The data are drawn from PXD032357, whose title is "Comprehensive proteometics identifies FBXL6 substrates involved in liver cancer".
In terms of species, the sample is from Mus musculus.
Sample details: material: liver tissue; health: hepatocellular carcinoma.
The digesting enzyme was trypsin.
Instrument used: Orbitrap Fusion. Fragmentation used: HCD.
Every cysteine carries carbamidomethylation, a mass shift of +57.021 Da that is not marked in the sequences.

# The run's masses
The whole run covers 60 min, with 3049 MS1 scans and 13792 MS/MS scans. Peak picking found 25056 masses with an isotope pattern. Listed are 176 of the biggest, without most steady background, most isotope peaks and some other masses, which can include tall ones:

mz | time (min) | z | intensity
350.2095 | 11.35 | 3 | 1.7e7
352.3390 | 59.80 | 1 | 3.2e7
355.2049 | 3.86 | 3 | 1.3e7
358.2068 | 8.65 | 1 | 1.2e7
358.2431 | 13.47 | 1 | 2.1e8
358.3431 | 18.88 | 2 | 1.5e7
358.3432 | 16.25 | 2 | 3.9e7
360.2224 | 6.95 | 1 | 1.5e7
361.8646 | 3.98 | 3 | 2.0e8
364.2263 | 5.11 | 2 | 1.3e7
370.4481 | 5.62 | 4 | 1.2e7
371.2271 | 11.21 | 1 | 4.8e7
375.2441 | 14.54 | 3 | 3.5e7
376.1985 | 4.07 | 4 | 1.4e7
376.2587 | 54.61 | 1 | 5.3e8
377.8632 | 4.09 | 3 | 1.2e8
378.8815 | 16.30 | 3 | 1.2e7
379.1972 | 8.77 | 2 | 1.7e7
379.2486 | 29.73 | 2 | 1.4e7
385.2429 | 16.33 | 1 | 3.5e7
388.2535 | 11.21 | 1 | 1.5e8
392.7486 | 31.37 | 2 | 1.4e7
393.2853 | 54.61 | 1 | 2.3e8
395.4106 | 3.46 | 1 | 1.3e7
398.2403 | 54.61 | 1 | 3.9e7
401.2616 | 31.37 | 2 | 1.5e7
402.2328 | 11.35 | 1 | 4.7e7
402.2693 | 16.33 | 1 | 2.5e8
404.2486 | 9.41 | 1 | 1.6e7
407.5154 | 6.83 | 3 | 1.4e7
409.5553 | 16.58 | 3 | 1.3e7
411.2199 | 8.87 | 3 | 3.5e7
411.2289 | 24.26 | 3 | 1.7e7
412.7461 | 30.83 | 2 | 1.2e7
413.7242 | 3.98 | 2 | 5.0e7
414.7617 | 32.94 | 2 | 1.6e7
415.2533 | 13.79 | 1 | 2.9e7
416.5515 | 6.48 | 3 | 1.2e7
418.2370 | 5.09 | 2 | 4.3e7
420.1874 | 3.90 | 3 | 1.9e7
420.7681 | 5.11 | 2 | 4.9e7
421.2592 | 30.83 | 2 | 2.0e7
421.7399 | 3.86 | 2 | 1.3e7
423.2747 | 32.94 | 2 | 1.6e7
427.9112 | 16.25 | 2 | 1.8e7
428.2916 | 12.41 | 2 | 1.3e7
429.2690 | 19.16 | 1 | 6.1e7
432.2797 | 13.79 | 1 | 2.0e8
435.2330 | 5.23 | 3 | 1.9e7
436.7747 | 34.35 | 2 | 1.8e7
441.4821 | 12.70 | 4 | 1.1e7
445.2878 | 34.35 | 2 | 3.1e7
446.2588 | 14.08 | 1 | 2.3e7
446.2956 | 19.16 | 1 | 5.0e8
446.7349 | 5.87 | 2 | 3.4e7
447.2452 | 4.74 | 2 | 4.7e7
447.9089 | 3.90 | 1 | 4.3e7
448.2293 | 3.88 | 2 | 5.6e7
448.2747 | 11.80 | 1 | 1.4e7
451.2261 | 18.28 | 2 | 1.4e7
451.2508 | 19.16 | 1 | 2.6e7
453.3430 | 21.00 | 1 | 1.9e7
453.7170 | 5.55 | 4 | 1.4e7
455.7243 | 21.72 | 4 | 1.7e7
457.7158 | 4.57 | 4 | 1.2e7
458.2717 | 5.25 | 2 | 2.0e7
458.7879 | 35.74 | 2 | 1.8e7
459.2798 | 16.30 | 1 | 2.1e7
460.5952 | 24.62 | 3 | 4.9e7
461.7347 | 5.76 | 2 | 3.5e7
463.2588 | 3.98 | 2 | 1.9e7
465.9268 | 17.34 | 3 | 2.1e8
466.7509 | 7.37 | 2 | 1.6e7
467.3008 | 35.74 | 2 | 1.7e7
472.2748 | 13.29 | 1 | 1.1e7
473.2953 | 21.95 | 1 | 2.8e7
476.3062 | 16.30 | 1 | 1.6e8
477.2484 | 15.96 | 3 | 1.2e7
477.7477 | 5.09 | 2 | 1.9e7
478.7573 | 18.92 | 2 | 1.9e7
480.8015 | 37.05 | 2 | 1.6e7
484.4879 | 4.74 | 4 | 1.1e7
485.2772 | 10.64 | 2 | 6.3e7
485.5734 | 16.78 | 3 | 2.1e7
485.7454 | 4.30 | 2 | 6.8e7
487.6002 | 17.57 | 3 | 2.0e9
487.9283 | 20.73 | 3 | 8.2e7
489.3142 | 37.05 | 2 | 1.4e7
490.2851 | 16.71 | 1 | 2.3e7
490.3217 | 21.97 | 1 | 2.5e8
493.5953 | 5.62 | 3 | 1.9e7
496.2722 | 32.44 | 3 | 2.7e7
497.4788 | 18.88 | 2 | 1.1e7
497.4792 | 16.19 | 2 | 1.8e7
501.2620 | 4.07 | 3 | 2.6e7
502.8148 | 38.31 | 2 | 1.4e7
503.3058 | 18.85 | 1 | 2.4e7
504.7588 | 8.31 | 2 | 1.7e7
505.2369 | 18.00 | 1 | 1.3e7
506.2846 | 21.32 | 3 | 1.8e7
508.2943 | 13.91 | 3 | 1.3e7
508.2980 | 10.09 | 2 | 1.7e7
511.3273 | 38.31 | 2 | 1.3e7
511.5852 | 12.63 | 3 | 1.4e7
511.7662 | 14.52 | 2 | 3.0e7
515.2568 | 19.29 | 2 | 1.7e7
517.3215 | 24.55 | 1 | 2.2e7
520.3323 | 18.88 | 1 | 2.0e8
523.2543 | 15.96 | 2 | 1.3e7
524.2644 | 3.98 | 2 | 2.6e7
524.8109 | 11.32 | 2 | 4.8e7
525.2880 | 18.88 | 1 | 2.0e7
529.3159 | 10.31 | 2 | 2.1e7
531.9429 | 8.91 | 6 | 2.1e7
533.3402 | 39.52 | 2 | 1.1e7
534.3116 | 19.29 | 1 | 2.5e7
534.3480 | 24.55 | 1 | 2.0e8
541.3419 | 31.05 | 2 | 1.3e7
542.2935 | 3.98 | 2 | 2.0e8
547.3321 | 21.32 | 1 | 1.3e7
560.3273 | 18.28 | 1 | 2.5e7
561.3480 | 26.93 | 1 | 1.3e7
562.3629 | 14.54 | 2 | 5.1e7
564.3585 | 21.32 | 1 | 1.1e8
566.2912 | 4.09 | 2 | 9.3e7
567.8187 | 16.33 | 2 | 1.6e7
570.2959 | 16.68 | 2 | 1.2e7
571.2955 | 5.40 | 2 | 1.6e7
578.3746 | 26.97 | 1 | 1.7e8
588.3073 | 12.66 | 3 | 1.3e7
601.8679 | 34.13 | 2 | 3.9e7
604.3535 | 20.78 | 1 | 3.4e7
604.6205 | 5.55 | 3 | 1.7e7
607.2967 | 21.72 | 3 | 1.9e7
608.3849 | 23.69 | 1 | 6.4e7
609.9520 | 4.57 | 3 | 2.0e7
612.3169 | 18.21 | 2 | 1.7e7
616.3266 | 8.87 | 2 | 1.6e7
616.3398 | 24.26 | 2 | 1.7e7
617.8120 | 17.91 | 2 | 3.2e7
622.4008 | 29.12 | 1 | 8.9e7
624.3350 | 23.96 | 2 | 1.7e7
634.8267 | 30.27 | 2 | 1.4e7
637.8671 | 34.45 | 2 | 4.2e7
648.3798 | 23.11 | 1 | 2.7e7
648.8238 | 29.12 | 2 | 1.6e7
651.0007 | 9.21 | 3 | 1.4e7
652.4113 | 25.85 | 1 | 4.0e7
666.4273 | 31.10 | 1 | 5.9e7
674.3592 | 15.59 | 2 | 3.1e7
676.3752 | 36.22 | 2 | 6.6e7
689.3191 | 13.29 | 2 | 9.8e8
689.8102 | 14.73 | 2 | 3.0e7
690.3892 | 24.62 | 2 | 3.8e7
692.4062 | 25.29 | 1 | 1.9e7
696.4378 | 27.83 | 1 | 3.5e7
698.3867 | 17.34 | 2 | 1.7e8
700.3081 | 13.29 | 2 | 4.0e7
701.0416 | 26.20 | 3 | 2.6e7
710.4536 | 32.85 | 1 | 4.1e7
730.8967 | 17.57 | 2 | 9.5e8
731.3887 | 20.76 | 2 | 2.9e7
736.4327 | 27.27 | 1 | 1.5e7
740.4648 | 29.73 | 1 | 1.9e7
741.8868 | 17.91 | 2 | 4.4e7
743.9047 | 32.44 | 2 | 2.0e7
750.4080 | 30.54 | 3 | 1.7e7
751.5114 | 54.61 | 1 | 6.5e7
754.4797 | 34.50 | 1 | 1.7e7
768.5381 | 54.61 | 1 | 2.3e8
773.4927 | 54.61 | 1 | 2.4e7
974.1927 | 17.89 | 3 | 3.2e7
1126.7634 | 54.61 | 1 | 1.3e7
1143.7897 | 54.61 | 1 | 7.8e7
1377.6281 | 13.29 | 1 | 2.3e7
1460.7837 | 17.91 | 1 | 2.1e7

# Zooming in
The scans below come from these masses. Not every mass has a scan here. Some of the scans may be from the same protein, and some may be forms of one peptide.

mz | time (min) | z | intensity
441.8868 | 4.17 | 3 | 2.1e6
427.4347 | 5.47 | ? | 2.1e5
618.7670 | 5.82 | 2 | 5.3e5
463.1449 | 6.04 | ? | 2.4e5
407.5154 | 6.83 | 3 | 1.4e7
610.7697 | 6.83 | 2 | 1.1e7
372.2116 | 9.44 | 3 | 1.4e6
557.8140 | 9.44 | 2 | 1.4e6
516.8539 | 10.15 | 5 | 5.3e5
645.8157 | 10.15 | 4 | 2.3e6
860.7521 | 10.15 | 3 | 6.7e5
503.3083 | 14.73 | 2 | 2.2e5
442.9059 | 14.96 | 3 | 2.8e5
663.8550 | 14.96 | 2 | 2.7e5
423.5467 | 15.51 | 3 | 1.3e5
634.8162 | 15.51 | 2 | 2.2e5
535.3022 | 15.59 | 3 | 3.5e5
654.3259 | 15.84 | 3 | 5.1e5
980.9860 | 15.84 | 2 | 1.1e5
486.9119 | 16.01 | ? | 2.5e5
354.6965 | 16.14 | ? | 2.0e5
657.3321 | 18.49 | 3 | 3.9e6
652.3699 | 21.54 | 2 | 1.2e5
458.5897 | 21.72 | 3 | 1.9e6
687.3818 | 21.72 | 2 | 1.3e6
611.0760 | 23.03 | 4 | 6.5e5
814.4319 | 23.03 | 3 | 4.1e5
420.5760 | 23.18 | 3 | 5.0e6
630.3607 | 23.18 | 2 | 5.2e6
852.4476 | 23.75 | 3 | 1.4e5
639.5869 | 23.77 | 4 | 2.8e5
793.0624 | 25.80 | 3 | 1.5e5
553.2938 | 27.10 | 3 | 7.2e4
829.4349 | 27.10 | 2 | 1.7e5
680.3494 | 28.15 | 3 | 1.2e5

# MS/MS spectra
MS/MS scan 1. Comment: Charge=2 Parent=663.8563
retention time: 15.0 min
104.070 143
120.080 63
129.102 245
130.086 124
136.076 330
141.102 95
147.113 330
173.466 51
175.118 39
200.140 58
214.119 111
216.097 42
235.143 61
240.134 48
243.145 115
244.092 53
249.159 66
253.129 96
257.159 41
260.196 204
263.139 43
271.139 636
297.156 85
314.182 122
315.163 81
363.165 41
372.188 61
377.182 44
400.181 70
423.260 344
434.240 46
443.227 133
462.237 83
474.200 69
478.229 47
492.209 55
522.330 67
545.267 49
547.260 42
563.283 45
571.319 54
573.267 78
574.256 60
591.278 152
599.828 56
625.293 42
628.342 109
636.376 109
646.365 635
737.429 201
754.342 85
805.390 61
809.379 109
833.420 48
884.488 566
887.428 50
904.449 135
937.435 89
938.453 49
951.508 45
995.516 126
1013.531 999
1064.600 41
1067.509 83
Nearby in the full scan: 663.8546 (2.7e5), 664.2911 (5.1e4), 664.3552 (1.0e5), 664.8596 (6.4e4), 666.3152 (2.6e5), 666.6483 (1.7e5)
Rank 1: AK[GG]EFTNVYIK
Confidence: 99%
From: Polyadenylate-binding protein 1 (Pabpc1, P29341)
Labelled peaks: 1013.531 (y8); 884.488 (y7); 423.260 (y3); 147.113 (y1); 136.076 (imm(Y)); 129.102 (y1-H2O); 260.196 (y2); 737.429 (y6); 904.449 (b7); 443.227 (b3); 995.516 (y8-H2O); 130.086 (y1-NH3); 314.182 (b2); 214.119 (internal NV); 628.342 (y9++); 636.376 (y5); 297.156 (b2-NH3); 1067.509 (b8); 462.237 (internal FTNV); 573.267 (b4-NH3); 522.330 (y4); 120.080 (imm(F)); 805.390 (b6); 372.188 (internal K[GG]E); 235.143 (internal VY-CO); 492.209 (internal EFTN); 887.428 (b7-NH3); 478.229 (internal TNVY); 434.240 (y7-NH3++); 377.182 (internal NVY); 263.139 (internal VY); 216.097 (internal TN); 363.165 (internal FTN)

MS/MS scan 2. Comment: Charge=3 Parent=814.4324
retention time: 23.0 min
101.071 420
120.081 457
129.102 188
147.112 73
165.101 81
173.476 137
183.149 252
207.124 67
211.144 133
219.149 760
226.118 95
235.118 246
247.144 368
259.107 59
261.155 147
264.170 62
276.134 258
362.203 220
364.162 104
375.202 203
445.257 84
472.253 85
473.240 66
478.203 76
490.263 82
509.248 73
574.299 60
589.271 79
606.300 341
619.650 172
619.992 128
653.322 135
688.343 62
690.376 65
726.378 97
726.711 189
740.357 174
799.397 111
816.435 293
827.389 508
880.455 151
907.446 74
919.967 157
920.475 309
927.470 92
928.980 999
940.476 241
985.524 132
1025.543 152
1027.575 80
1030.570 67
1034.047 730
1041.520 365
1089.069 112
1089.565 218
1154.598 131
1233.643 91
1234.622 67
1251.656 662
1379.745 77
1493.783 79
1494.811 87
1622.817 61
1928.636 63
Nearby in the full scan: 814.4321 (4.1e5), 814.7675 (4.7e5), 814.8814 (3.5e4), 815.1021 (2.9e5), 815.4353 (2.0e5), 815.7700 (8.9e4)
Rank 1: VFQPLPHENKPLTLSSYQTNK
Confidence: 99%
From: Cystatin-B (Cstb, Q62426)
Labelled peaks: 928.980 (y16++); 219.149 (a2); 1034.047 (y18++); 1251.656 (y11); 827.389 (y7); 120.081 (imm(F)); 101.071 (imm(Q)); 247.144 (b2); 1041.520 (y9); 606.300 (internal PHENK); 920.475 (y16-NH3++); 276.134 (internal FQ); 183.149 (internal PL-CO); 235.118 (internal PH); 940.476 (y8); 362.203 (y3); 1089.565 (y19-NH3++); 375.202 (b3); 129.102 (y1-H2O); 740.357 (y6); 919.967 (y16-H2O++); 1025.543 (y18-NH3++); 880.455 (y15++); 261.155 (y2); 653.322 (y5); 211.144 (internal PL); 985.524 (y17++); 1154.598 (y10); 1089.069 (y19-H2O++); 364.162 (internal PHE); 226.118 (internal QP); 1233.643 (y11-H2O); 472.253 (b4); 445.257 (internal PLPH); 490.263 (y4); 1493.783 (y13); 1379.745 (y12); 478.203 (internal PHEN); 509.248 (internal HENK); 147.112 (y1); 207.124 (internal PH-CO); 1234.622 (y11-NH3); 473.240 (y4-NH3); 690.376 (y12++); 688.343 (internal PLPHEN); 1622.817 (y14); 574.299 (internal PLPHE)

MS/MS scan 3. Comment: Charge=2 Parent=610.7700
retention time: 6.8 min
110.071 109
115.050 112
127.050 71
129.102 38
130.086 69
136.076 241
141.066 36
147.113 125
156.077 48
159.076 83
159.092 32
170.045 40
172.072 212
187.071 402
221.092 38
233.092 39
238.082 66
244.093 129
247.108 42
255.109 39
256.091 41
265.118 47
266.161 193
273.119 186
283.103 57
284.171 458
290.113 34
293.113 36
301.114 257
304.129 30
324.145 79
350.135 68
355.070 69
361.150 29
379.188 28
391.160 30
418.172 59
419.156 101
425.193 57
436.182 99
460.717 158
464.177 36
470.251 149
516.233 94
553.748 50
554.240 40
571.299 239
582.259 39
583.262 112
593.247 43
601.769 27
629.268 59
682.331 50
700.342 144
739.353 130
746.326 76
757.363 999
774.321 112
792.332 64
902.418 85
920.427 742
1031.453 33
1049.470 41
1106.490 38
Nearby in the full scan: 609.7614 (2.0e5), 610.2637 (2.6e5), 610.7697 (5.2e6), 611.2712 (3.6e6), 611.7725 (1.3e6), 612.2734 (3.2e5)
Rank 1: GGGEYGETWHK
Confidence: 99%
From: Prolyl endopeptidase (Prep, Q9QUR6)
Labelled peaks: 757.363 (y6); 920.427 (y7); 284.171 (y2); 187.071 (internal GE); 301.114 (b4); 136.076 (imm(Y)); 571.299 (y4); 172.072 (b3); 266.161 (y2-H2O); 273.119 (a4); 460.717 (y7++); 470.251 (y3); 700.342 (y5); 739.353 (y6-H2O); 244.093 (internal GGE); 147.113 (y1); 115.050 (b2); 110.071 (imm(H)); 436.182 (a5); 516.233 (y8-H2O++); 902.418 (y7-H2O); 159.076 (internal GE-CO); 324.145 (internal WH); 130.086 (y1-NH3); 350.135 (internal GEY); 283.103 (b4-H2O); 425.193 (internal TWH); 553.748 (y9++); 682.331 (y5-H2O); 265.118 (internal EY-CO); 1049.470 (y8); 554.240 (internal ETWH); 582.259 (y10++); 1106.490 (y9); 129.102 (y1-H2O); 221.092 (internal YG); 464.177 (b5); 293.113 (internal EY); 1031.453 (y8-H2O); 159.092 (imm(W)); 379.188 (y6++); 601.769 (precursor-H2O++)

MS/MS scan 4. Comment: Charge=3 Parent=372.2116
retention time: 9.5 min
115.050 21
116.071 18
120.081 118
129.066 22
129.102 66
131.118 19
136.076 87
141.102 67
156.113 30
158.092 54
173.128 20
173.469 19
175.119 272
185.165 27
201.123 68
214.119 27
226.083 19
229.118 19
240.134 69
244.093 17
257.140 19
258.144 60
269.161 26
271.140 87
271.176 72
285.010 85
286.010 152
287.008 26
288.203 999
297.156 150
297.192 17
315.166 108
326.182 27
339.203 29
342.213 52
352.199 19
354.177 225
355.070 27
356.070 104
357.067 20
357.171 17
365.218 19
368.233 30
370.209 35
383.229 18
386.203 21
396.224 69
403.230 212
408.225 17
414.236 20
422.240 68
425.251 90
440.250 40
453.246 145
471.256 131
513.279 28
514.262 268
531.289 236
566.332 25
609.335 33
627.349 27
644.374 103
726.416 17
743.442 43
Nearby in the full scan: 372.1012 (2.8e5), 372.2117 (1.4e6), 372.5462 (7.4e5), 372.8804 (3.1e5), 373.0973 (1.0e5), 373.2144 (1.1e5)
Rank 1: EK[GG]VLQDIR
Confidence: 99%
From: Interferon-inducible GTPase 1 (Iigp1, Q9QZ85)
Labelled peaks: 288.203 (y2); 175.119 (y1); 514.262 (y4-NH3); 531.289 (y4); 354.177 (b2-H2O); 403.230 (y3); 453.246 (b3-H2O); 471.256 (b3); 644.374 (y5); 271.176 (y2-NH3); 201.123 (internal DI-CO); 158.092 (y1-NH3); 342.213 (internal K[GG]V); 743.442 (y6); 513.279 (y4-H2O); 627.349 (y5-NH3); 566.332 (b4-H2O); 386.203 (y3-NH3); 257.140 (y4-H2O++); 229.118 (internal DI); 726.416 (y6-NH3); 244.093 (internal QD)

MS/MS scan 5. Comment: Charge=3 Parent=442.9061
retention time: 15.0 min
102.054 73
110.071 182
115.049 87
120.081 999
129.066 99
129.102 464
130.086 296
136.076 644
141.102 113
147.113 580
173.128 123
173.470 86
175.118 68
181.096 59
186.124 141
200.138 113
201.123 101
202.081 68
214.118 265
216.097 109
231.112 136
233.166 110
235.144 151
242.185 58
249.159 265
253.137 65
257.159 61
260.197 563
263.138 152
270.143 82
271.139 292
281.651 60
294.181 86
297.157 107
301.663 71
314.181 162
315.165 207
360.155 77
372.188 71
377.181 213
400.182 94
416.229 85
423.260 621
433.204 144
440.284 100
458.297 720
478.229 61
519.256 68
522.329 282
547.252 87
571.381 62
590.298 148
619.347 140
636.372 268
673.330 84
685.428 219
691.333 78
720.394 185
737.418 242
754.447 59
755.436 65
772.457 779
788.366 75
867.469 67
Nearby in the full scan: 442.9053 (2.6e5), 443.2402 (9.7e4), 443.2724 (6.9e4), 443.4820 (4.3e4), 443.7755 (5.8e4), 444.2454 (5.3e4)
Same neutral mass as scan 1, in a different charge state and at about the same time. Recurring here: scan 1's b2, y1, y2, y3, y4, y5 and y6.
Rank 1: AK[GG]EFTNVYIK
Confidence: 99%
From: Polyadenylate-binding protein 1 (Pabpc1, P29341)
Labelled peaks: 120.081 (imm(F)); 136.076 (imm(Y)); 423.260 (y3); 147.113 (y1); 260.197 (y2); 129.102 (y1-H2O); 130.086 (y1-NH3); 522.329 (y4); 636.372 (y5); 214.118 (internal NV); 737.418 (y6); 377.181 (internal NVY); 315.165 (internal TNV); 720.394 (y6-NH3); 314.181 (b2); 263.138 (internal VY); 235.144 (internal VY-CO); 590.298 (b4); 186.124 (internal NV-CO); 619.347 (y5-NH3); 216.097 (internal TN); 297.157 (b2-NH3); 673.330 (b5-H2O); 102.054 (imm(E)); 372.188 (internal K[GG]E); 519.256 (internal K[GG]EF); 478.229 (internal TNVY); 242.185 (y2-H2O)

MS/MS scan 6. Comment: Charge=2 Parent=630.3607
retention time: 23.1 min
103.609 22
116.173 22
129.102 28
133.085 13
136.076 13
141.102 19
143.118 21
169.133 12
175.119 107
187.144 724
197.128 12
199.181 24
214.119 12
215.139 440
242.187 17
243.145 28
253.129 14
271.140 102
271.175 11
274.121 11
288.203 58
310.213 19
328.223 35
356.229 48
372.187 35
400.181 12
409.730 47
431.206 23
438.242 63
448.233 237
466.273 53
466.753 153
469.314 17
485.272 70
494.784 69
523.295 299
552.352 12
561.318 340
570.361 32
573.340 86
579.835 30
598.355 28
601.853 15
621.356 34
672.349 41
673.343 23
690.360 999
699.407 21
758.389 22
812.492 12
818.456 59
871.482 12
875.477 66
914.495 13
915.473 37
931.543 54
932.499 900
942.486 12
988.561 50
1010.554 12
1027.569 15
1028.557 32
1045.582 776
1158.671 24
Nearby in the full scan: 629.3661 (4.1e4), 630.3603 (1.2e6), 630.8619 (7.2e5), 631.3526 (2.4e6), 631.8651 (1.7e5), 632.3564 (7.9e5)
Rank 1: TLLK[GG]EICLR
Confidence: 99%
From: Interferon-inducible GTPase 1 (Iigp1, Q9QZ85)
Labelled peaks: 690.360 (y5); 932.499 (y6); 1045.582 (y7); 187.144 (a2); 215.139 (b2); 561.318 (y4); 523.295 (y7++); 448.233 (y3); 466.753 (y6++); 175.119 (y1); 485.272 (internal LK[GG]E); 288.203 (y2); 356.229 (internal LK[GG]); 672.349 (y5-H2O); 915.473 (y6-NH3); 328.223 (b3); 372.187 (internal K[GG]E); 621.356 (precursor-H2O++); 1028.557 (y7-NH3); 570.361 (b4); 579.835 (y8++); 598.355 (internal LLK[GG]E); 1158.671 (y8); 431.206 (y3-NH3); 699.407 (b5); 310.213 (b3-H2O); 469.314 (internal LLK[GG]); 1027.569 (y7-H2O); 914.495 (y6-H2O); 812.492 (b6); 552.352 (b4-H2O); 197.128 (b2-H2O); 274.121 (internal IC); 271.175 (y2-NH3)

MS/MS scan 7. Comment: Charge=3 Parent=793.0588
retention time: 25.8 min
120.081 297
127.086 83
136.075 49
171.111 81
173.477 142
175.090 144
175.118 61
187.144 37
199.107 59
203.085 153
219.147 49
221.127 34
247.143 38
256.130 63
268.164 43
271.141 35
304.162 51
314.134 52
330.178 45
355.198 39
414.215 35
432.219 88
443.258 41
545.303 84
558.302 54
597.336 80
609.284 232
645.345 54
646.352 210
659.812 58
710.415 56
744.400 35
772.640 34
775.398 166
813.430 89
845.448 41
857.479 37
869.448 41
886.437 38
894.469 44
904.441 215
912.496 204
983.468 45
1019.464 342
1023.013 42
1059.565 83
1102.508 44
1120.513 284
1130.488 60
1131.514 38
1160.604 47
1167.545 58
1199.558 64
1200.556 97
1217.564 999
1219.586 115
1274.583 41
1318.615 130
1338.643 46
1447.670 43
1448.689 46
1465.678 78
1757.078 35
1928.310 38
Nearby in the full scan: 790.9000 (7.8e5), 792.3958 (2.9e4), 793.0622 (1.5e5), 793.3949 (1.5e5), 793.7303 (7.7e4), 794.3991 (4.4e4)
Rank 1: AMIK[GG]SPAVFTPTDEETIQER
Confidence: 99%
From: a variant or close relative of Interferon-inducible GTPase 1 (Iigp1, Q9QZ85)
Labelled peaks: 1217.564 (y10); 1019.464 (y8); 120.081 (imm(F)); 1120.513 (y9); 609.284 (y10++); 904.441 (y7); 646.352 (y5); 912.496 (b8); 775.398 (y6); 203.085 (b2); 175.090 (a2); 1318.615 (y11); 813.430 (b7); 432.219 (y3); 545.303 (y4); 1059.565 (b9); 171.111 (internal AV); 1465.678 (y12); 1199.558 (y10-H2O); 256.130 (internal SPA); 175.118 (y1); 199.107 (internal TP); 659.812 (y11++); 645.345 (b5); 558.302 (b4); 314.134 (internal PTD); 304.162 (y2); 219.147 (internal VF-CO); 1160.604 (b10); 330.178 (internal K[GG]S); 1102.508 (y9-H2O); 268.164 (internal PAV); 1447.670 (y12-H2O); 443.258 (internal IK[GG]S); 355.198 (internal SPAV); 886.437 (y7-H2O); 247.143 (internal VF); 271.141 (b4-NH3++); 414.215 (y3-H2O)

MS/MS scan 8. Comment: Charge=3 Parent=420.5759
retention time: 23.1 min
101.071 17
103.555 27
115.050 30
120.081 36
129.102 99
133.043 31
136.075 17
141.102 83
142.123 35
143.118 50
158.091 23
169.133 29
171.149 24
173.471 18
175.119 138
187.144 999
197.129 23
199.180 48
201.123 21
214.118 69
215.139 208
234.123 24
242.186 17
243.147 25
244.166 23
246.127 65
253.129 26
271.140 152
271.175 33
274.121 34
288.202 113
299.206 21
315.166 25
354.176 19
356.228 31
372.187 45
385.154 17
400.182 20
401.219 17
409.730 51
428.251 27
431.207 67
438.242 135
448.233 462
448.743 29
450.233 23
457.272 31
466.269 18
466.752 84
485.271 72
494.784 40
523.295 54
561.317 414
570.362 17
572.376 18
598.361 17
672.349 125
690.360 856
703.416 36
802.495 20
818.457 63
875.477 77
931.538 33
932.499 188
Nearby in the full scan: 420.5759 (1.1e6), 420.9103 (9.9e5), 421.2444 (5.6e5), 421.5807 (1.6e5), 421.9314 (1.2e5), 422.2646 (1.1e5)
The same neutral mass as scan 6, in a different charge state and at about the same time. The peaks in common include scan 6's y1, y2, y3, y4, y5, y6, y6++ and y7++.
Rank 1: TLLK[GG]EICLR
Confidence: 99%
From: Interferon-inducible GTPase 1 (Iigp1, Q9QZ85)
Labelled peaks: 187.144 (a2); 690.360 (y5); 448.233 (y3); 561.317 (y4); 215.139 (b2); 932.499 (y6); 175.119 (y1); 672.349 (y5-H2O); 288.202 (y2); 466.752 (y6++); 485.271 (internal LK[GG]E); 431.207 (y3-NH3); 246.127 (internal IC-CO); 523.295 (y7++); 372.187 (internal K[GG]E); 274.121 (internal IC); 271.175 (y2-NH3); 356.228 (internal LK[GG]); 133.043 (imm(C(cam))); 158.091 (y1-NH3); 197.129 (b2-H2O); 354.176 (internal K[GG]E-H2O); 570.362 (b4)

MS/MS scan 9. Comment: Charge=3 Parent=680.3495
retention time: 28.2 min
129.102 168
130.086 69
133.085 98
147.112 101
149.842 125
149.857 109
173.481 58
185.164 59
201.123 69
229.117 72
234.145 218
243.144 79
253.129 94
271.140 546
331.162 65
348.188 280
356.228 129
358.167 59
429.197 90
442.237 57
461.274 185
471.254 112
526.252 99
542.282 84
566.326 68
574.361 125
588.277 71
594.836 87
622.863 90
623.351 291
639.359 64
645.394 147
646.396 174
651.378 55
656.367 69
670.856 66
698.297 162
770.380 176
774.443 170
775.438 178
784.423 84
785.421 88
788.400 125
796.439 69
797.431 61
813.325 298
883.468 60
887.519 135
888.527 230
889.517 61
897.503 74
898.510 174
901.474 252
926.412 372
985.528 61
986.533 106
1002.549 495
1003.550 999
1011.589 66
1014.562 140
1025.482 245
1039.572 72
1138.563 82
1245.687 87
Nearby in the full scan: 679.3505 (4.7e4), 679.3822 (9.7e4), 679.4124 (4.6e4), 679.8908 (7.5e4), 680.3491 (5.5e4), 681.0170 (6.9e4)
Rank 1: K[GG]SGNSVTLLVLDGDSYEK
Confidence: 99%
From: Na(+)/H(+) exchange regulatory cofactor NHE-RF3 (Pdzk1, Q9JIL4)
Labelled peaks: 926.412 (y8); 813.325 (y7); 901.474 (b8); 1025.482 (y9); 770.380 (b7-H2O); 129.102 (y1-H2O); 698.297 (y6); 1014.562 (b9); 788.400 (b7); 147.112 (y1); 526.252 (y4); 1138.563 (y10); 588.277 (b5); 130.086 (y1-NH3); 883.468 (b8-H2O); 442.237 (b8-H2O++)

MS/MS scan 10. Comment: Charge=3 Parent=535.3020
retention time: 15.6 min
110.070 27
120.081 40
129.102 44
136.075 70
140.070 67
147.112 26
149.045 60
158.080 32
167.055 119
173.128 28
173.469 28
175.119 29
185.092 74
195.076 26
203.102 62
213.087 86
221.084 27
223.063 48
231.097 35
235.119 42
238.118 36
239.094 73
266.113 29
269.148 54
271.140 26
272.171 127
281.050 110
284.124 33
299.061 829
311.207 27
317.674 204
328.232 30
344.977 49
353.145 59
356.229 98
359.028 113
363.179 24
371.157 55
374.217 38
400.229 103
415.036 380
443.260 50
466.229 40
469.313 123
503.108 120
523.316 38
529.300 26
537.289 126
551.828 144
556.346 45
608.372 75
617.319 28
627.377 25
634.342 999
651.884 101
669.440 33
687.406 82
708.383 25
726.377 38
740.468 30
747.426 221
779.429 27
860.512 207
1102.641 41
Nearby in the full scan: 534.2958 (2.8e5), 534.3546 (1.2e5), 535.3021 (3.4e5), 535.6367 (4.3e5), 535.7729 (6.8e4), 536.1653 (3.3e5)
Rank 1: ETASLK[GG]LLPHQPR
Confidence: 99%
From: Na(+)/H(+) exchange regulatory cofactor NHE-RF3 (Pdzk1, Q9JIL4)
Labelled peaks: 634.342 (y5); 747.426 (y6); 860.512 (y7); 317.674 (y5++); 551.828 (y8++); 272.171 (y2); 537.289 (y4); 469.313 (internal LK[GG]L); 400.229 (y3); 651.884 (y10++); 356.229 (internal LK[GG]); 213.087 (b2-H2O); 687.406 (y11++); 608.372 (y9++); 203.102 (a2); 371.157 (b4-H2O); 269.148 (y4++); 443.260 (internal SLK[GG]); 556.346 (internal SLK[GG]L); 235.119 (internal PH); 1102.641 (y8); 374.217 (y6++); 726.377 (b6-H2O); 231.097 (b2); 284.124 (b3-H2O); 328.232 (internal LK[GG]-CO); 175.119 (y1); 617.319 (y5-NH3); 110.070 (imm(H)); 529.300 (precursor-H2O+++); 363.179 (internal PHQ)

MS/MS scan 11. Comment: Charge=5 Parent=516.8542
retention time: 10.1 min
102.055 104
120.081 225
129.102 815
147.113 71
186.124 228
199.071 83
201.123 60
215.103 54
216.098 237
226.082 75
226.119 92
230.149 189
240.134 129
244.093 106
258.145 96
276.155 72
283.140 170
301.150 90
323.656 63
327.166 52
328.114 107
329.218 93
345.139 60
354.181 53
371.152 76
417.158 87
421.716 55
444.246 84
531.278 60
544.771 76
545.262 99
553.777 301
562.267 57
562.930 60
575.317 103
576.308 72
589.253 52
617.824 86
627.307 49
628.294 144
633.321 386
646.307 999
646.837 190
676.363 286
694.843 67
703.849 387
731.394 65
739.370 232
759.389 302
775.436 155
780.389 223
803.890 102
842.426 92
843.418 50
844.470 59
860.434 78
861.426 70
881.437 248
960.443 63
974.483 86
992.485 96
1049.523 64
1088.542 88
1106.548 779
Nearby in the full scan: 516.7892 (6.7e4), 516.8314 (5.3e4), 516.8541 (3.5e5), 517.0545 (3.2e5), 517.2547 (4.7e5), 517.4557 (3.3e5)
Rank 1: TKVDSDITNEADGKPQTFDK[GG]EK
Confidence: 99%
From: Interferon-inducible GTPase 1 (Iigp1, Q9QZ85)
Labelled peaks: 646.307 (b6); 129.102 (y1-H2O); 1106.548 (y8); 703.849 (y11++); 633.321 (y4); 759.389 (b7); 553.777 (y8++); 881.437 (y6); 216.098 (internal TN); 739.370 (y12++); 186.124 (internal GK); 120.081 (imm(F)); 780.389 (y5); 230.149 (b2); 628.294 (b6-H2O); 244.093 (internal NE); 102.055 (imm(E)); 803.890 (y13++); 545.262 (y8-NH3++); 258.145 (y2-H2O); 329.218 (b3); 842.426 (b8-H2O); 226.119 (internal PQ); 301.150 (internal DGK); 1088.542 (y8-H2O); 974.483 (b9); 617.824 (y9++); 444.246 (b4); 860.434 (b8); 544.771 (y8-H2O++); 226.082 (internal NE-H2O); 276.155 (y2); 147.113 (y1); 694.843 (y11-H2O++); 731.394 (a7); 323.656 (b6++); 531.278 (b5); 345.139 (internal TNE); 421.716 (b8-H2O++); 215.103 (internal VD); 327.166 (internal PQT); 843.418 (b8-NH3)

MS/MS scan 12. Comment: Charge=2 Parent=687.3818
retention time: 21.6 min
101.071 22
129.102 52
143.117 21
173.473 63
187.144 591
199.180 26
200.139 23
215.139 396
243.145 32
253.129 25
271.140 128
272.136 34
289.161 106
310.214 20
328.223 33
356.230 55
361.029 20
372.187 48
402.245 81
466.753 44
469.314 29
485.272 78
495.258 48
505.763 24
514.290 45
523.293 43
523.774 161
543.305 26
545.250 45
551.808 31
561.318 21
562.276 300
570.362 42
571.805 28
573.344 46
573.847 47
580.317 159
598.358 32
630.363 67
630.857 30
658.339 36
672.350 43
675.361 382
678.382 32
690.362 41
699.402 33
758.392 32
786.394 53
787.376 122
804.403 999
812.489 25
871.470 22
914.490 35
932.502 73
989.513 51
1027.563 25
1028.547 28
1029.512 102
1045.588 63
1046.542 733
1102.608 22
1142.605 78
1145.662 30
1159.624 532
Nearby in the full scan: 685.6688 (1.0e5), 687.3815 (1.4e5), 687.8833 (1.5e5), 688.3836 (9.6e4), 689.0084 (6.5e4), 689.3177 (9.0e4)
Against scan 6, this peptide measures about 114.04 Da heavier. Recurring here: scan 6's b2, b3, b4, b5 and b6. Shifted by that mass: that scan's y1 to 289.161 (y2 here), y2 to 402.245 (y3 here), y3 to 562.276 (y4 here), y4 to 675.361 (y5 here), y5 to 804.403 (y6 here).
Rank 1: TLLK[GG]EICLRN
Confidence: 99%
From: Interferon-inducible GTPase 1 (Iigp1, Q9QZ85)
Labelled peaks: 804.403 (y6); 1046.542 (y7); 187.144 (a2); 1159.624 (y8); 215.139 (b2); 675.361 (y5); 562.276 (y4); 523.774 (y7++); 580.317 (y8++); 787.376 (y6-NH3); 289.161 (y2); 1029.512 (y7-NH3); 402.245 (y3); 485.272 (internal LK[GG]E); 1142.605 (y8-NH3); 356.230 (internal LK[GG]); 786.394 (y6-H2O); 372.187 (internal K[GG]E); 545.250 (y4-NH3); 570.362 (b4); 658.339 (y5-NH3); 272.136 (y2-NH3); 699.402 (b5); 328.223 (b3); 678.382 (precursor-H2O++); 598.358 (internal LLK[GG]E); 469.314 (internal LLK[GG]); 571.805 (y8-NH3++); 543.305 (b8++); 812.489 (b6); 310.214 (b3-H2O)

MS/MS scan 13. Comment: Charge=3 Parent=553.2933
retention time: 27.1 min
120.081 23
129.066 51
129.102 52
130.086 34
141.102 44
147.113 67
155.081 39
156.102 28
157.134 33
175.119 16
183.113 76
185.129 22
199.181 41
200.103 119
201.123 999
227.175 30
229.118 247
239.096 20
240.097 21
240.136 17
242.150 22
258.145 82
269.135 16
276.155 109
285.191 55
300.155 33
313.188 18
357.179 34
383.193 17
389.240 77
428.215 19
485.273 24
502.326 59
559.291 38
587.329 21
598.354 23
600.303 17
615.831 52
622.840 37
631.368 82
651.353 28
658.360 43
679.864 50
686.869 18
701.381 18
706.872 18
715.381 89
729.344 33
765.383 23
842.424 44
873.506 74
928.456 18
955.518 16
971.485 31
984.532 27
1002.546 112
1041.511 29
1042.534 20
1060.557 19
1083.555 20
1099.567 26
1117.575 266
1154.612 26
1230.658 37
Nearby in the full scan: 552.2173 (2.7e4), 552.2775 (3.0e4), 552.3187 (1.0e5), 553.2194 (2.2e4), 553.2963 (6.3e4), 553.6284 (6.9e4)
Rank 1: DLAGALDEK[GG]ELIEK
Confidence: 99%
From: ADP-ribosylation factor-like protein 8A (Arl8a, Q8VEH3)
Labelled peaks: 201.123 (a2); 1117.575 (y8); 229.118 (b2); 200.103 (internal AGA); 1002.546 (y7); 276.155 (y2); 715.381 (y12++); 258.145 (y2-H2O); 631.368 (y5); 389.240 (y3); 873.506 (y6); 147.113 (y1); 502.326 (y4); 615.831 (y9++); 129.102 (y1-H2O); 129.066 (internal AG); 679.864 (y11++); 199.181 (internal LI-CO); 559.291 (y8++); 1230.658 (y9); 357.179 (b4); 130.086 (y1-NH3); 157.134 (internal LA-CO); 300.155 (b3); 227.175 (internal LI); 651.353 (y10++); 984.532 (y7-H2O); 1099.567 (y8-H2O); 485.273 (internal K[GG]EL); 598.354 (internal K[GG]ELI); 185.129 (internal LA); 242.150 (internal LAG); 428.215 (b5); 706.872 (y12-NH3++); 313.188 (internal LAGA); 600.303 (internal LDEK[GG])

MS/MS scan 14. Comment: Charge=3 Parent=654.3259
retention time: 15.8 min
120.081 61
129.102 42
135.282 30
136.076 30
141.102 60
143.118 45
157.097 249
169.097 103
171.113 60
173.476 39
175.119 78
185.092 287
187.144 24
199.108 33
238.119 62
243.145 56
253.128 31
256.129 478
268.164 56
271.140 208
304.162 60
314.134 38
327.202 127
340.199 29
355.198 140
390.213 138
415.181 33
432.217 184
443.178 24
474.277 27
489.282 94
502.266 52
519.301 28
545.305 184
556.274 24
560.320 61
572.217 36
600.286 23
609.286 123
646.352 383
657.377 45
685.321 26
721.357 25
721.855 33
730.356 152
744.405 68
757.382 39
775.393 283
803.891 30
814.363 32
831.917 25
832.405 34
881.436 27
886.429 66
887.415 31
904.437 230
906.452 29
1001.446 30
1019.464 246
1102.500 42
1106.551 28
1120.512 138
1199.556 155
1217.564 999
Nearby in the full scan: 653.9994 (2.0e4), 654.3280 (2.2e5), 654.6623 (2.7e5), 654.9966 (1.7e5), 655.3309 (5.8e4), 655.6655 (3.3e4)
Rank 1: SPAVFK[GG]PTDEETIQER
Confidence: 99%
From: Interferon-inducible GTPase 1 (Iigp1, Q9QZ85)
Labelled peaks: 1217.564 (y10); 256.129 (b3); 646.352 (y5); 185.092 (b2); 775.393 (y6); 157.097 (a2); 1019.464 (y8); 904.437 (y7); 432.217 (y3); 545.305 (y4); 1199.556 (y10-H2O); 730.356 (y11++); 355.198 (b4); 390.213 (internal FK[GG]); 1120.512 (y9); 327.202 (a4); 609.286 (y10++); 169.097 (internal PA); 489.282 (internal VFK[GG]); 175.119 (y1); 744.405 (b6); 886.429 (y7-H2O); 238.119 (b3-H2O); 120.081 (imm(F)); 560.320 (internal AVFK[GG]); 171.113 (internal AV); 141.102 (internal PA-CO); 304.162 (y2); 268.164 (internal PAV); 502.266 (b5); 143.118 (internal AV-CO); 1102.500 (y9-H2O); 757.382 (y6-H2O); 314.134 (internal PTD); 572.217 (internal PTDEE); 199.108 (internal PT); 887.415 (y7-NH3); 803.891 (y12++); 1001.446 (y8-H2O); 340.199 (internal K[GG]P); 443.178 (internal PTDE); 556.274 (internal K[GG]PTD); 600.286 (y10-H2O++)

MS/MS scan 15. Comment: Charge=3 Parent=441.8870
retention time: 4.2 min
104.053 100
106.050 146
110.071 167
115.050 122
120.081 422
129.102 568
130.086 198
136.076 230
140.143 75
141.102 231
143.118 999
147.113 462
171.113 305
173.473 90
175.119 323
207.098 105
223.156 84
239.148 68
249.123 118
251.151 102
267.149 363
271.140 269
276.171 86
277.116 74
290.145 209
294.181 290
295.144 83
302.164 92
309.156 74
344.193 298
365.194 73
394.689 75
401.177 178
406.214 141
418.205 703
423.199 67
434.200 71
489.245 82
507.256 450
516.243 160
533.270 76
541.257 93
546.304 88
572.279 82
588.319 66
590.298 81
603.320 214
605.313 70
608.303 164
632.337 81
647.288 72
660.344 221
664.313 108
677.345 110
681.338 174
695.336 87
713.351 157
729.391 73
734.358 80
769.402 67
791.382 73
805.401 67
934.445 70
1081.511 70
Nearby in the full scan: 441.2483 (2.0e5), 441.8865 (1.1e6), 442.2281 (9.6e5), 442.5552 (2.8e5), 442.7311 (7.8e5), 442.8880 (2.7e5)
Rank 1: KFEQMK[GG]QDR
Confidence: 99%
From: Polyadenylate-binding protein 1 (Pabpc1, P29341)
Labelled peaks: 418.205 (y3); 120.081 (imm(F)); 175.119 (y1); 660.344 (y4); 290.145 (y2); 401.177 (y3-NH3); 516.243 (b4-NH3); 664.313 (b5); 104.053 (imm(M)); 276.171 (b2); 533.270 (b4); 791.382 (y5); 647.288 (b5-NH3)

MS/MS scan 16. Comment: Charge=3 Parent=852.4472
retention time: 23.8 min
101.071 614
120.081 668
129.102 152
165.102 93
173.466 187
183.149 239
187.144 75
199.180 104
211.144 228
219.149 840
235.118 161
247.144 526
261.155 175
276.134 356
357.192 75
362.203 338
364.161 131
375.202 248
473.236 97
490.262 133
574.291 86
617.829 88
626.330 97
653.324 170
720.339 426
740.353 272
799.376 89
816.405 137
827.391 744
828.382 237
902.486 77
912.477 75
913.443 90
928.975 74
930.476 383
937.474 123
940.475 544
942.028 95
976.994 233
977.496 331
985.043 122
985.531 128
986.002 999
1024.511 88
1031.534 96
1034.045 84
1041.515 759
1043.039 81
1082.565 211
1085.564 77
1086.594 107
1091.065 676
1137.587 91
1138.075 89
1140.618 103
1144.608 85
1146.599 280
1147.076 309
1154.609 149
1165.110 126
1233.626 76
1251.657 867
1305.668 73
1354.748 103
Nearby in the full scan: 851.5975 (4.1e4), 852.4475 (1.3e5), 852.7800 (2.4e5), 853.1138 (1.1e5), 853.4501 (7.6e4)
Compared with scan 2, this peptide measures about 114.04 Da heavier. Shared peaks include that scan's y4, y5, y6, y7, y8, y9, y10 and y11. Shifted by that mass, divided by the ion's charge: scan 2's y15++ to 937.474, y16++ to 986.002, y18++ to 1091.065.
Rank 1: VFQPLPHENK[GG]PLTLSSYQTNK
Confidence: 99%
From: Cystatin-B (Cstb, Q62426)
Labelled peaks: 986.002 (y16++); 1251.657 (y11); 219.149 (a2); 1041.515 (y9); 827.391 (y7); 1091.065 (y18++); 120.081 (imm(F)); 101.071 (imm(Q)); 940.475 (y8); 247.144 (b2); 720.339 (internal PHENK[GG]); 930.476 (b8-H2O); 276.134 (internal FQ); 362.203 (y3); 977.496 (y16-NH3++); 1146.599 (y19-NH3++); 740.353 (y6); 375.202 (b3); 183.149 (internal PL-CO); 976.994 (y16-H2O++); 211.144 (internal PL); 1082.565 (y18-NH3++); 261.155 (y2); 653.324 (y5); 235.118 (internal PH); 129.102 (y1-H2O); 1154.609 (y10); 490.262 (y4); 364.161 (internal PHE); 937.474 (y15++); 626.330 (y11++); 473.236 (y4-NH3); 1137.587 (y10-NH3); 617.829 (y11-NH3++); 357.192 (b3-H2O)

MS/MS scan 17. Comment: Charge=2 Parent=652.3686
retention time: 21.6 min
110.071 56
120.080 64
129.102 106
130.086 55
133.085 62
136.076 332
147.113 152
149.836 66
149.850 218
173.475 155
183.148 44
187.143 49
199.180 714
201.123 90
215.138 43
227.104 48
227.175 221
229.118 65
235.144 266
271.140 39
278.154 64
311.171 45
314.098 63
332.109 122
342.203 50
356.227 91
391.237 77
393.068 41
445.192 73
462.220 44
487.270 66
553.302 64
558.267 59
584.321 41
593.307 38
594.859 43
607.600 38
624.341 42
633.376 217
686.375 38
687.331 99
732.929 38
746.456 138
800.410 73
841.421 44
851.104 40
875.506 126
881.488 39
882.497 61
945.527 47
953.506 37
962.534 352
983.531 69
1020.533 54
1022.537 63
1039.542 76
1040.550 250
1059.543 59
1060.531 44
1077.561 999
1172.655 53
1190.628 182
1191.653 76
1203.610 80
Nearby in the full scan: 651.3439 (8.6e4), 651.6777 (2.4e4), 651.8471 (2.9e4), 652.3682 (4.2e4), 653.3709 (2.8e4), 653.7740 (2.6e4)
Rank 1: LLDSEIK[GG]IMK
Confidence: 99%
From: 26S proteasome regulatory subunit 6A (Psmc3, O88685)
Labelled peaks: 1077.561 (y8); 199.180 (a2); 962.534 (y7); 227.175 (b2); 633.376 (y4); 147.113 (y1); 746.456 (y5); 875.506 (y6); 332.109 (internal DSE); 129.102 (y1-H2O); 356.227 (internal IK[GG]); 201.123 (internal LD-CO); 391.237 (y3); 445.192 (internal LDSE); 487.270 (internal K[GG]IM); 229.118 (internal LD); 278.154 (y2); 314.098 (internal DSE-H2O); 1059.543 (y8-H2O); 130.086 (y1-NH3); 342.203 (b3); 1060.531 (y8-NH3)

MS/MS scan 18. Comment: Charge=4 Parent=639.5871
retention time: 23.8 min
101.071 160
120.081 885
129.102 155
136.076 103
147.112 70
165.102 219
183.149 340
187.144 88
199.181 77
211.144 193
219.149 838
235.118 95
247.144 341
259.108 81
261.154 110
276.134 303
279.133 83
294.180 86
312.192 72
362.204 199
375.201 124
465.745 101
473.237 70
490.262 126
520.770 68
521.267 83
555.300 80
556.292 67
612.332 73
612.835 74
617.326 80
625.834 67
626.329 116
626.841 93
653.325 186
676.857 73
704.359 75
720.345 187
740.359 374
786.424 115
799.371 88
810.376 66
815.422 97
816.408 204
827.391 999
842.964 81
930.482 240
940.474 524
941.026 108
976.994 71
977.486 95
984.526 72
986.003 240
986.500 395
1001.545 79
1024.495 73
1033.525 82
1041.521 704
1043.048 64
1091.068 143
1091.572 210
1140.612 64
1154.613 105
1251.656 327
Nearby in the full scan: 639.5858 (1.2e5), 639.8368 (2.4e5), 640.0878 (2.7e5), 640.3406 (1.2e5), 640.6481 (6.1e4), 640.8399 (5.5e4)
The same neutral mass as scan 16, in a different charge state and at about the same time. Shared peaks include scan 16's y7, y8, y9, y10, y11, y11++, y16++ and y18++.
Rank 1: VFQPLPHENK[GG]PLTLSSYQTNK
Confidence: 99%
From: Cystatin-B (Cstb, Q62426)
Labelled peaks: 827.391 (y7); 120.081 (imm(F)); 219.149 (a2); 1041.521 (y9); 940.474 (y8); 986.500 (y16++ M+1); 740.359 (y6); 247.144 (b2); 183.149 (internal PL-CO); 1251.656 (y11); 276.134 (internal FQ); 986.003 (y16++); 930.482 (b8-H2O); 1091.572 (y18++ M+1); 362.204 (y3); 211.144 (internal PL); 720.345 (internal PHENK[GG]); 653.325 (y5); 101.071 (imm(Q)); 129.102 (y1-H2O); 1091.068 (y18++); 490.262 (y4); 375.201 (b3); 626.329 (y11++); 261.154 (y2); 1154.613 (y10); 136.076 (imm(Y)); 465.745 (b8-H2O++); 235.118 (internal PH); 977.486 (y16-NH3++); 294.180 (internal PLT-H2O); 521.267 (y9++); 617.326 (y11-H2O++); 1024.495 (y9-NH3); 312.192 (internal PLT); 976.994 (y16-H2O++); 147.112 (y1); 473.237 (y4-NH3)

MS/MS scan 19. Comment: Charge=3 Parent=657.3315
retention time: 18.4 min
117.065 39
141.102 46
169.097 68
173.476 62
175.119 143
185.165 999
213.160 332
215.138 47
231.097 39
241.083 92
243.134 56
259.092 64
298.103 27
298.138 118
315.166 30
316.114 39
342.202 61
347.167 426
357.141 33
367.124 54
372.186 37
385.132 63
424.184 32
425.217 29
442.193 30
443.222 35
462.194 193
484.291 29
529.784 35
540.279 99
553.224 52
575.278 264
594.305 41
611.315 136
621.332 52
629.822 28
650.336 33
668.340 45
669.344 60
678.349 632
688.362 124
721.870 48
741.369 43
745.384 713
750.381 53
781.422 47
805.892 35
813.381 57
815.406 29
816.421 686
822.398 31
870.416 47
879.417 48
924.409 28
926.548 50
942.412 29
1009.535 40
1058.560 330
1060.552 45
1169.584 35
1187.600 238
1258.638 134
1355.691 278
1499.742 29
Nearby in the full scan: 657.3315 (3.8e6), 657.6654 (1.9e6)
Rank 1: VIEEGSPAEK[GG]AGLLDGDR
Confidence: 99%
From: Na(+)/H(+) exchange regulatory cofactor NHE-RF3 (Pdzk1, Q9JIL4)
Labelled peaks: 185.165 (a2); 745.384 (y7); 816.421 (y8); 678.349 (y12++); 347.167 (y3); 213.160 (b2); 1058.560 (y9); 1355.691 (y12); 575.278 (y5); 1187.600 (y10); 462.194 (y4); 175.119 (y1); 611.315 (internal PAEK[GG]A); 1258.638 (y11); 688.362 (y6); 298.138 (internal PAE); 540.279 (internal PAEK[GG]); 241.083 (internal EE-H2O); 169.097 (internal PA); 259.092 (internal EE); 342.202 (b3); 669.344 (y12-H2O++); 243.134 (internal IE); 750.381 (y14++); 721.870 (y13++); 879.417 (y16++); 215.138 (internal IE-CO); 870.416 (y16-H2O++); 141.102 (internal PA-CO); 668.340 (internal PAEK[GG]AG); 741.369 (y14-H2O++); 594.305 (y10++); 316.114 (internal EEG); 231.097 (internal EE-CO); 372.186 (internal EK[GG]); 443.222 (internal AEK[GG]); 529.784 (y9++); 1169.584 (y10-H2O); 805.892 (y15-H2O++); 425.217 (internal AEK[GG]-H2O); 484.291 (internal K[GG]AGL); 1499.742 (y14); 629.822 (y11++); 298.103 (internal EEG-H2O)

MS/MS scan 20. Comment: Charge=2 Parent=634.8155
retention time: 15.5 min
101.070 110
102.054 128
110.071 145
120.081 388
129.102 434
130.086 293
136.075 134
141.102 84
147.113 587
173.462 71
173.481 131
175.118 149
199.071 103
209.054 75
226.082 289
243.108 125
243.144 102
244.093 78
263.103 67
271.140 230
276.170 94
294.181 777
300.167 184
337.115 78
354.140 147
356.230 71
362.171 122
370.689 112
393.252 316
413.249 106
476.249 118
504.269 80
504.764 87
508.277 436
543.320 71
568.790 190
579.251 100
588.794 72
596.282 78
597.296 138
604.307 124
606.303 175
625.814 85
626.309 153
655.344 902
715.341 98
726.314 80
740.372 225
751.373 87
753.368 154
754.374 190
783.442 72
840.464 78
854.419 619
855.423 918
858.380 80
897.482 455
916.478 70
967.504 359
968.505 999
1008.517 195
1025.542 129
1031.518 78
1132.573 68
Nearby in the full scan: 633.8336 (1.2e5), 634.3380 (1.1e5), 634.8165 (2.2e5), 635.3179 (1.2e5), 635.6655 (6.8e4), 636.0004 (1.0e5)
Rank 1: ENQK[GG]FDVFK
Confidence: 99%
From: Cystatin-B (Cstb, Q62426)
Labelled peaks: 655.344 (y5); 294.181 (y2); 147.113 (y1); 897.482 (y6); 508.277 (y4); 129.102 (y1-H2O); 120.081 (imm(F)); 393.252 (y3); 130.086 (y1-NH3); 226.082 (b2-H2O); 1008.517 (y7-NH3); 626.309 (precursor-NH3++); 354.140 (b3-H2O); 1025.542 (y7); 102.054 (a1); 243.108 (internal NQ); 604.307 (internal K[GG]FDV); 362.171 (internal FDV); 101.070 (imm(Q)); 276.170 (y2-H2O); 504.764 (y7-NH3++); 625.814 (precursor-H2O++); 504.269 (y7-H2O++); 858.380 (b6-H2O); 244.093 (b2); 596.282 (b4-H2O); 263.103 (internal FD)

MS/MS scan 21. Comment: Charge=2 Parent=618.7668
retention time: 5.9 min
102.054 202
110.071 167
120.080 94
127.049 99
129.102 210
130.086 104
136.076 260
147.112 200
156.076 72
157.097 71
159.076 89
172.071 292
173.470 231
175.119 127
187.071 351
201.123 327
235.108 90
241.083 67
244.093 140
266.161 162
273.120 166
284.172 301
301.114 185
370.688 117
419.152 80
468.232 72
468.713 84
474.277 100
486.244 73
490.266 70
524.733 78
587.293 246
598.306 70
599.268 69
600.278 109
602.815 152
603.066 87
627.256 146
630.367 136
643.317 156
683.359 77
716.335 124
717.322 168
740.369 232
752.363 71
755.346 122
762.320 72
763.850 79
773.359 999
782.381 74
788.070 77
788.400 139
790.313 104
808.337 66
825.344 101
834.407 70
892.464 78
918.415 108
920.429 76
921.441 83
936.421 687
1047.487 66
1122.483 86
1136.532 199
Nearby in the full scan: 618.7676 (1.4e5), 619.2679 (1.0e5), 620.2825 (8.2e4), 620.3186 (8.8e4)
Compared with scan 3, this peptide measures about 15.99 Da heavier. Recurring here: scan 3's b3, b4, y1 and y2. Shifted by that mass: that scan's y3 to 486.244, y4 to 587.293, y5 to 716.335, y6 to 773.359, y7 to 936.421.
Rank 1: GGGEYGETW[Oxidation]HK
Confidence: 75%
Close rivals: anything else (confidence 25%)
From: Prolyl endopeptidase (Prep, Q9QUR6), if the peptide is right
Labelled peaks: 773.359 (y6); 936.421 (y7); 187.071 (internal GE); 284.172 (y2); 172.071 (b3); 136.076 (imm(Y)); 587.293 (y4); 129.102 (y1-H2O); 102.054 (imm(E)); 147.112 (y1); 301.114 (b4); 110.071 (imm(H)); 273.120 (a4); 266.161 (y2-H2O); 244.093 (internal GGE); 716.335 (y5); 755.346 (y6-H2O); 918.415 (y7-H2O); 130.086 (y1-NH3); 159.076 (internal GE-CO); 1122.483 (y9); 468.713 (y7++); 486.244 (y3); 468.232 (y3-H2O)

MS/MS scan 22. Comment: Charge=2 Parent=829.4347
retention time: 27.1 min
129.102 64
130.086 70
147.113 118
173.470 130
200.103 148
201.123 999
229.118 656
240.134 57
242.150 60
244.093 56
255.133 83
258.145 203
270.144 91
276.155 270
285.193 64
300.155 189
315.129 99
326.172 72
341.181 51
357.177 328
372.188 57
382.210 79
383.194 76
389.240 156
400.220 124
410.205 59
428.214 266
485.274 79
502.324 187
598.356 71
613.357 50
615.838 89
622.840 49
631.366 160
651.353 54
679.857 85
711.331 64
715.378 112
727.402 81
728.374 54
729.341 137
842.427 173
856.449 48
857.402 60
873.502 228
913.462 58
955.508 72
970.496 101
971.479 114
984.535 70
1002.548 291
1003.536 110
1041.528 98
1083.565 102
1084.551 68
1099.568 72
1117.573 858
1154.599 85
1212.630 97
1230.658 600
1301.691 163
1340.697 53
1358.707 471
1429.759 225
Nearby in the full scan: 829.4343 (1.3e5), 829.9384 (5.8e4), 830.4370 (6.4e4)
The same neutral mass as scan 13, in a different charge state and at about the same time. The peaks in common include that scan's y6, y7, y8, y9, y9++, y10++, y11++ and y12++.
Rank 1: DLAGALDEK[GG]ELIEK
Confidence: 99%
From: ADP-ribosylation factor-like protein 8A (Arl8a, Q8VEH3)
Labelled peaks: 201.123 (a2); 1117.573 (y8); 229.118 (b2); 1230.658 (y9); 1358.707 (y11); 357.177 (b4); 1002.548 (y7); 276.155 (y2); 428.214 (b5); 873.502 (y6); 1429.759 (y12); 258.145 (y2-H2O); 300.155 (b3); 502.324 (y4); 1301.691 (y10); 631.366 (y5); 389.240 (y3); 200.103 (internal AGA); 400.220 (a5); 147.113 (y1); 715.378 (y12++); 615.838 (y9++); 679.857 (y11++); 485.274 (internal K[GG]EL); 1099.568 (y8-H2O); 598.356 (internal K[GG]ELI); 984.535 (y7-H2O); 130.086 (y1-NH3); 129.102 (y1-H2O); 242.150 (internal LAG); 410.205 (b5-H2O); 372.188 (internal EK[GG]); 651.353 (y10++); 1340.697 (y11-H2O); 613.357 (y5-H2O)

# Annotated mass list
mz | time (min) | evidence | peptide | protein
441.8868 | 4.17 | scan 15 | KFEQMK[GG]QDR | Pabpc1
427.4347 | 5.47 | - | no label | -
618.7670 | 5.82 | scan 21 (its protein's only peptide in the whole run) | GGGEYGETW[Oxidation]HK (uncertain) | Prep, if the peptide is right (rests on one peptide)
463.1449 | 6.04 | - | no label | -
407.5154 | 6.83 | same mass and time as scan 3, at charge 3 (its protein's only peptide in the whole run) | GGGEYGETWHK | Prep (rests on one peptide)
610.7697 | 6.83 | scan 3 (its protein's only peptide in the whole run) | GGGEYGETWHK | Prep (rests on one peptide)
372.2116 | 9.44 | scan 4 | EK[GG]VLQDIR | Iigp1
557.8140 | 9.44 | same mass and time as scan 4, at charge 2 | EK[GG]VLQDIR | Iigp1
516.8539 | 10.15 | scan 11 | TKVDSDITNEADGKPQTFDK[GG]EK | Iigp1
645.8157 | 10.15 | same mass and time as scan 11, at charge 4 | TKVDSDITNEADGKPQTFDK[GG]EK | Iigp1
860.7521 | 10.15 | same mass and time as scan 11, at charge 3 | TKVDSDITNEADGKPQTFDK[GG]EK | Iigp1
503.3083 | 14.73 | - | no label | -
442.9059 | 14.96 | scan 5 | AK[GG]EFTNVYIK | Pabpc1
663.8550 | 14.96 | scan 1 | AK[GG]EFTNVYIK | Pabpc1
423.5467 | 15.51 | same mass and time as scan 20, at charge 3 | ENQK[GG]FDVFK | Cstb
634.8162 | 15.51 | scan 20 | ENQK[GG]FDVFK | Cstb
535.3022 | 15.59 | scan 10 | ETASLK[GG]LLPHQPR | Pdzk1
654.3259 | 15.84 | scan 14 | SPAVFK[GG]PTDEETIQER | Iigp1
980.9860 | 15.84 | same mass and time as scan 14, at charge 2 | SPAVFK[GG]PTDEETIQER | Iigp1
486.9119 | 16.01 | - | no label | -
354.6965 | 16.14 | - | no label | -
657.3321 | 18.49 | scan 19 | VIEEGSPAEK[GG]AGLLDGDR | Pdzk1
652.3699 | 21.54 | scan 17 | LLDSEIK[GG]IMK | Psmc3
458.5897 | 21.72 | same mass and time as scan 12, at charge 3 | TLLK[GG]EICLRN | Iigp1
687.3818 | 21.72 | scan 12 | TLLK[GG]EICLRN | Iigp1
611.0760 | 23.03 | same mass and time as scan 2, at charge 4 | VFQPLPHENKPLTLSSYQTNK | Cstb
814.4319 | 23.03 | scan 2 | VFQPLPHENKPLTLSSYQTNK | Cstb
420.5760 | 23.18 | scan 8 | TLLK[GG]EICLR | Iigp1
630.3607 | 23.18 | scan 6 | TLLK[GG]EICLR | Iigp1
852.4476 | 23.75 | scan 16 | VFQPLPHENK[GG]PLTLSSYQTNK | Cstb
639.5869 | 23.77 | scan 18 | VFQPLPHENK[GG]PLTLSSYQTNK | Cstb
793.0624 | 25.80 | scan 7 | AMIK[GG]SPAVFTPTDEETIQER | a variant or close relative of Iigp1
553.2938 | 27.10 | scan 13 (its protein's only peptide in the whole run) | DLAGALDEK[GG]ELIEK | Arl8a (rests on one peptide)
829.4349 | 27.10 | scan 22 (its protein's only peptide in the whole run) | DLAGALDEK[GG]ELIEK | Arl8a (rests on one peptide)
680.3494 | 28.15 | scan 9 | K[GG]SGNSVTLLVLDGDSYEK | Pdzk1

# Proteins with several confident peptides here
- Scans 1, 5 and 15: 2 peptides of Polyadenylate-binding protein 1 (Pabpc1, P29341). These scans cover residues 187-196 and 279-287 of its 636 residues.
- Scans 2, 16, 18 and 20: 2 peptides of Cystatin-B (Cstb, Q62426). These scans cover residues 31-39 and 69-89 of its 98 residues.
- Scans 4, 6, 7, 8, 11, 12 and 14: 6 peptides of Interferon-inducible GTPase 1 (Iigp1, Q9QZ85) or of its close relatives.
- Scans 9, 10 and 19: 3 peptides of Na(+)/H(+) exchange regulatory cofactor NHE-RF3 (Pdzk1, Q9JIL4). These scans cover residues 37-54, 77-94 and 230-242 of its 519 residues.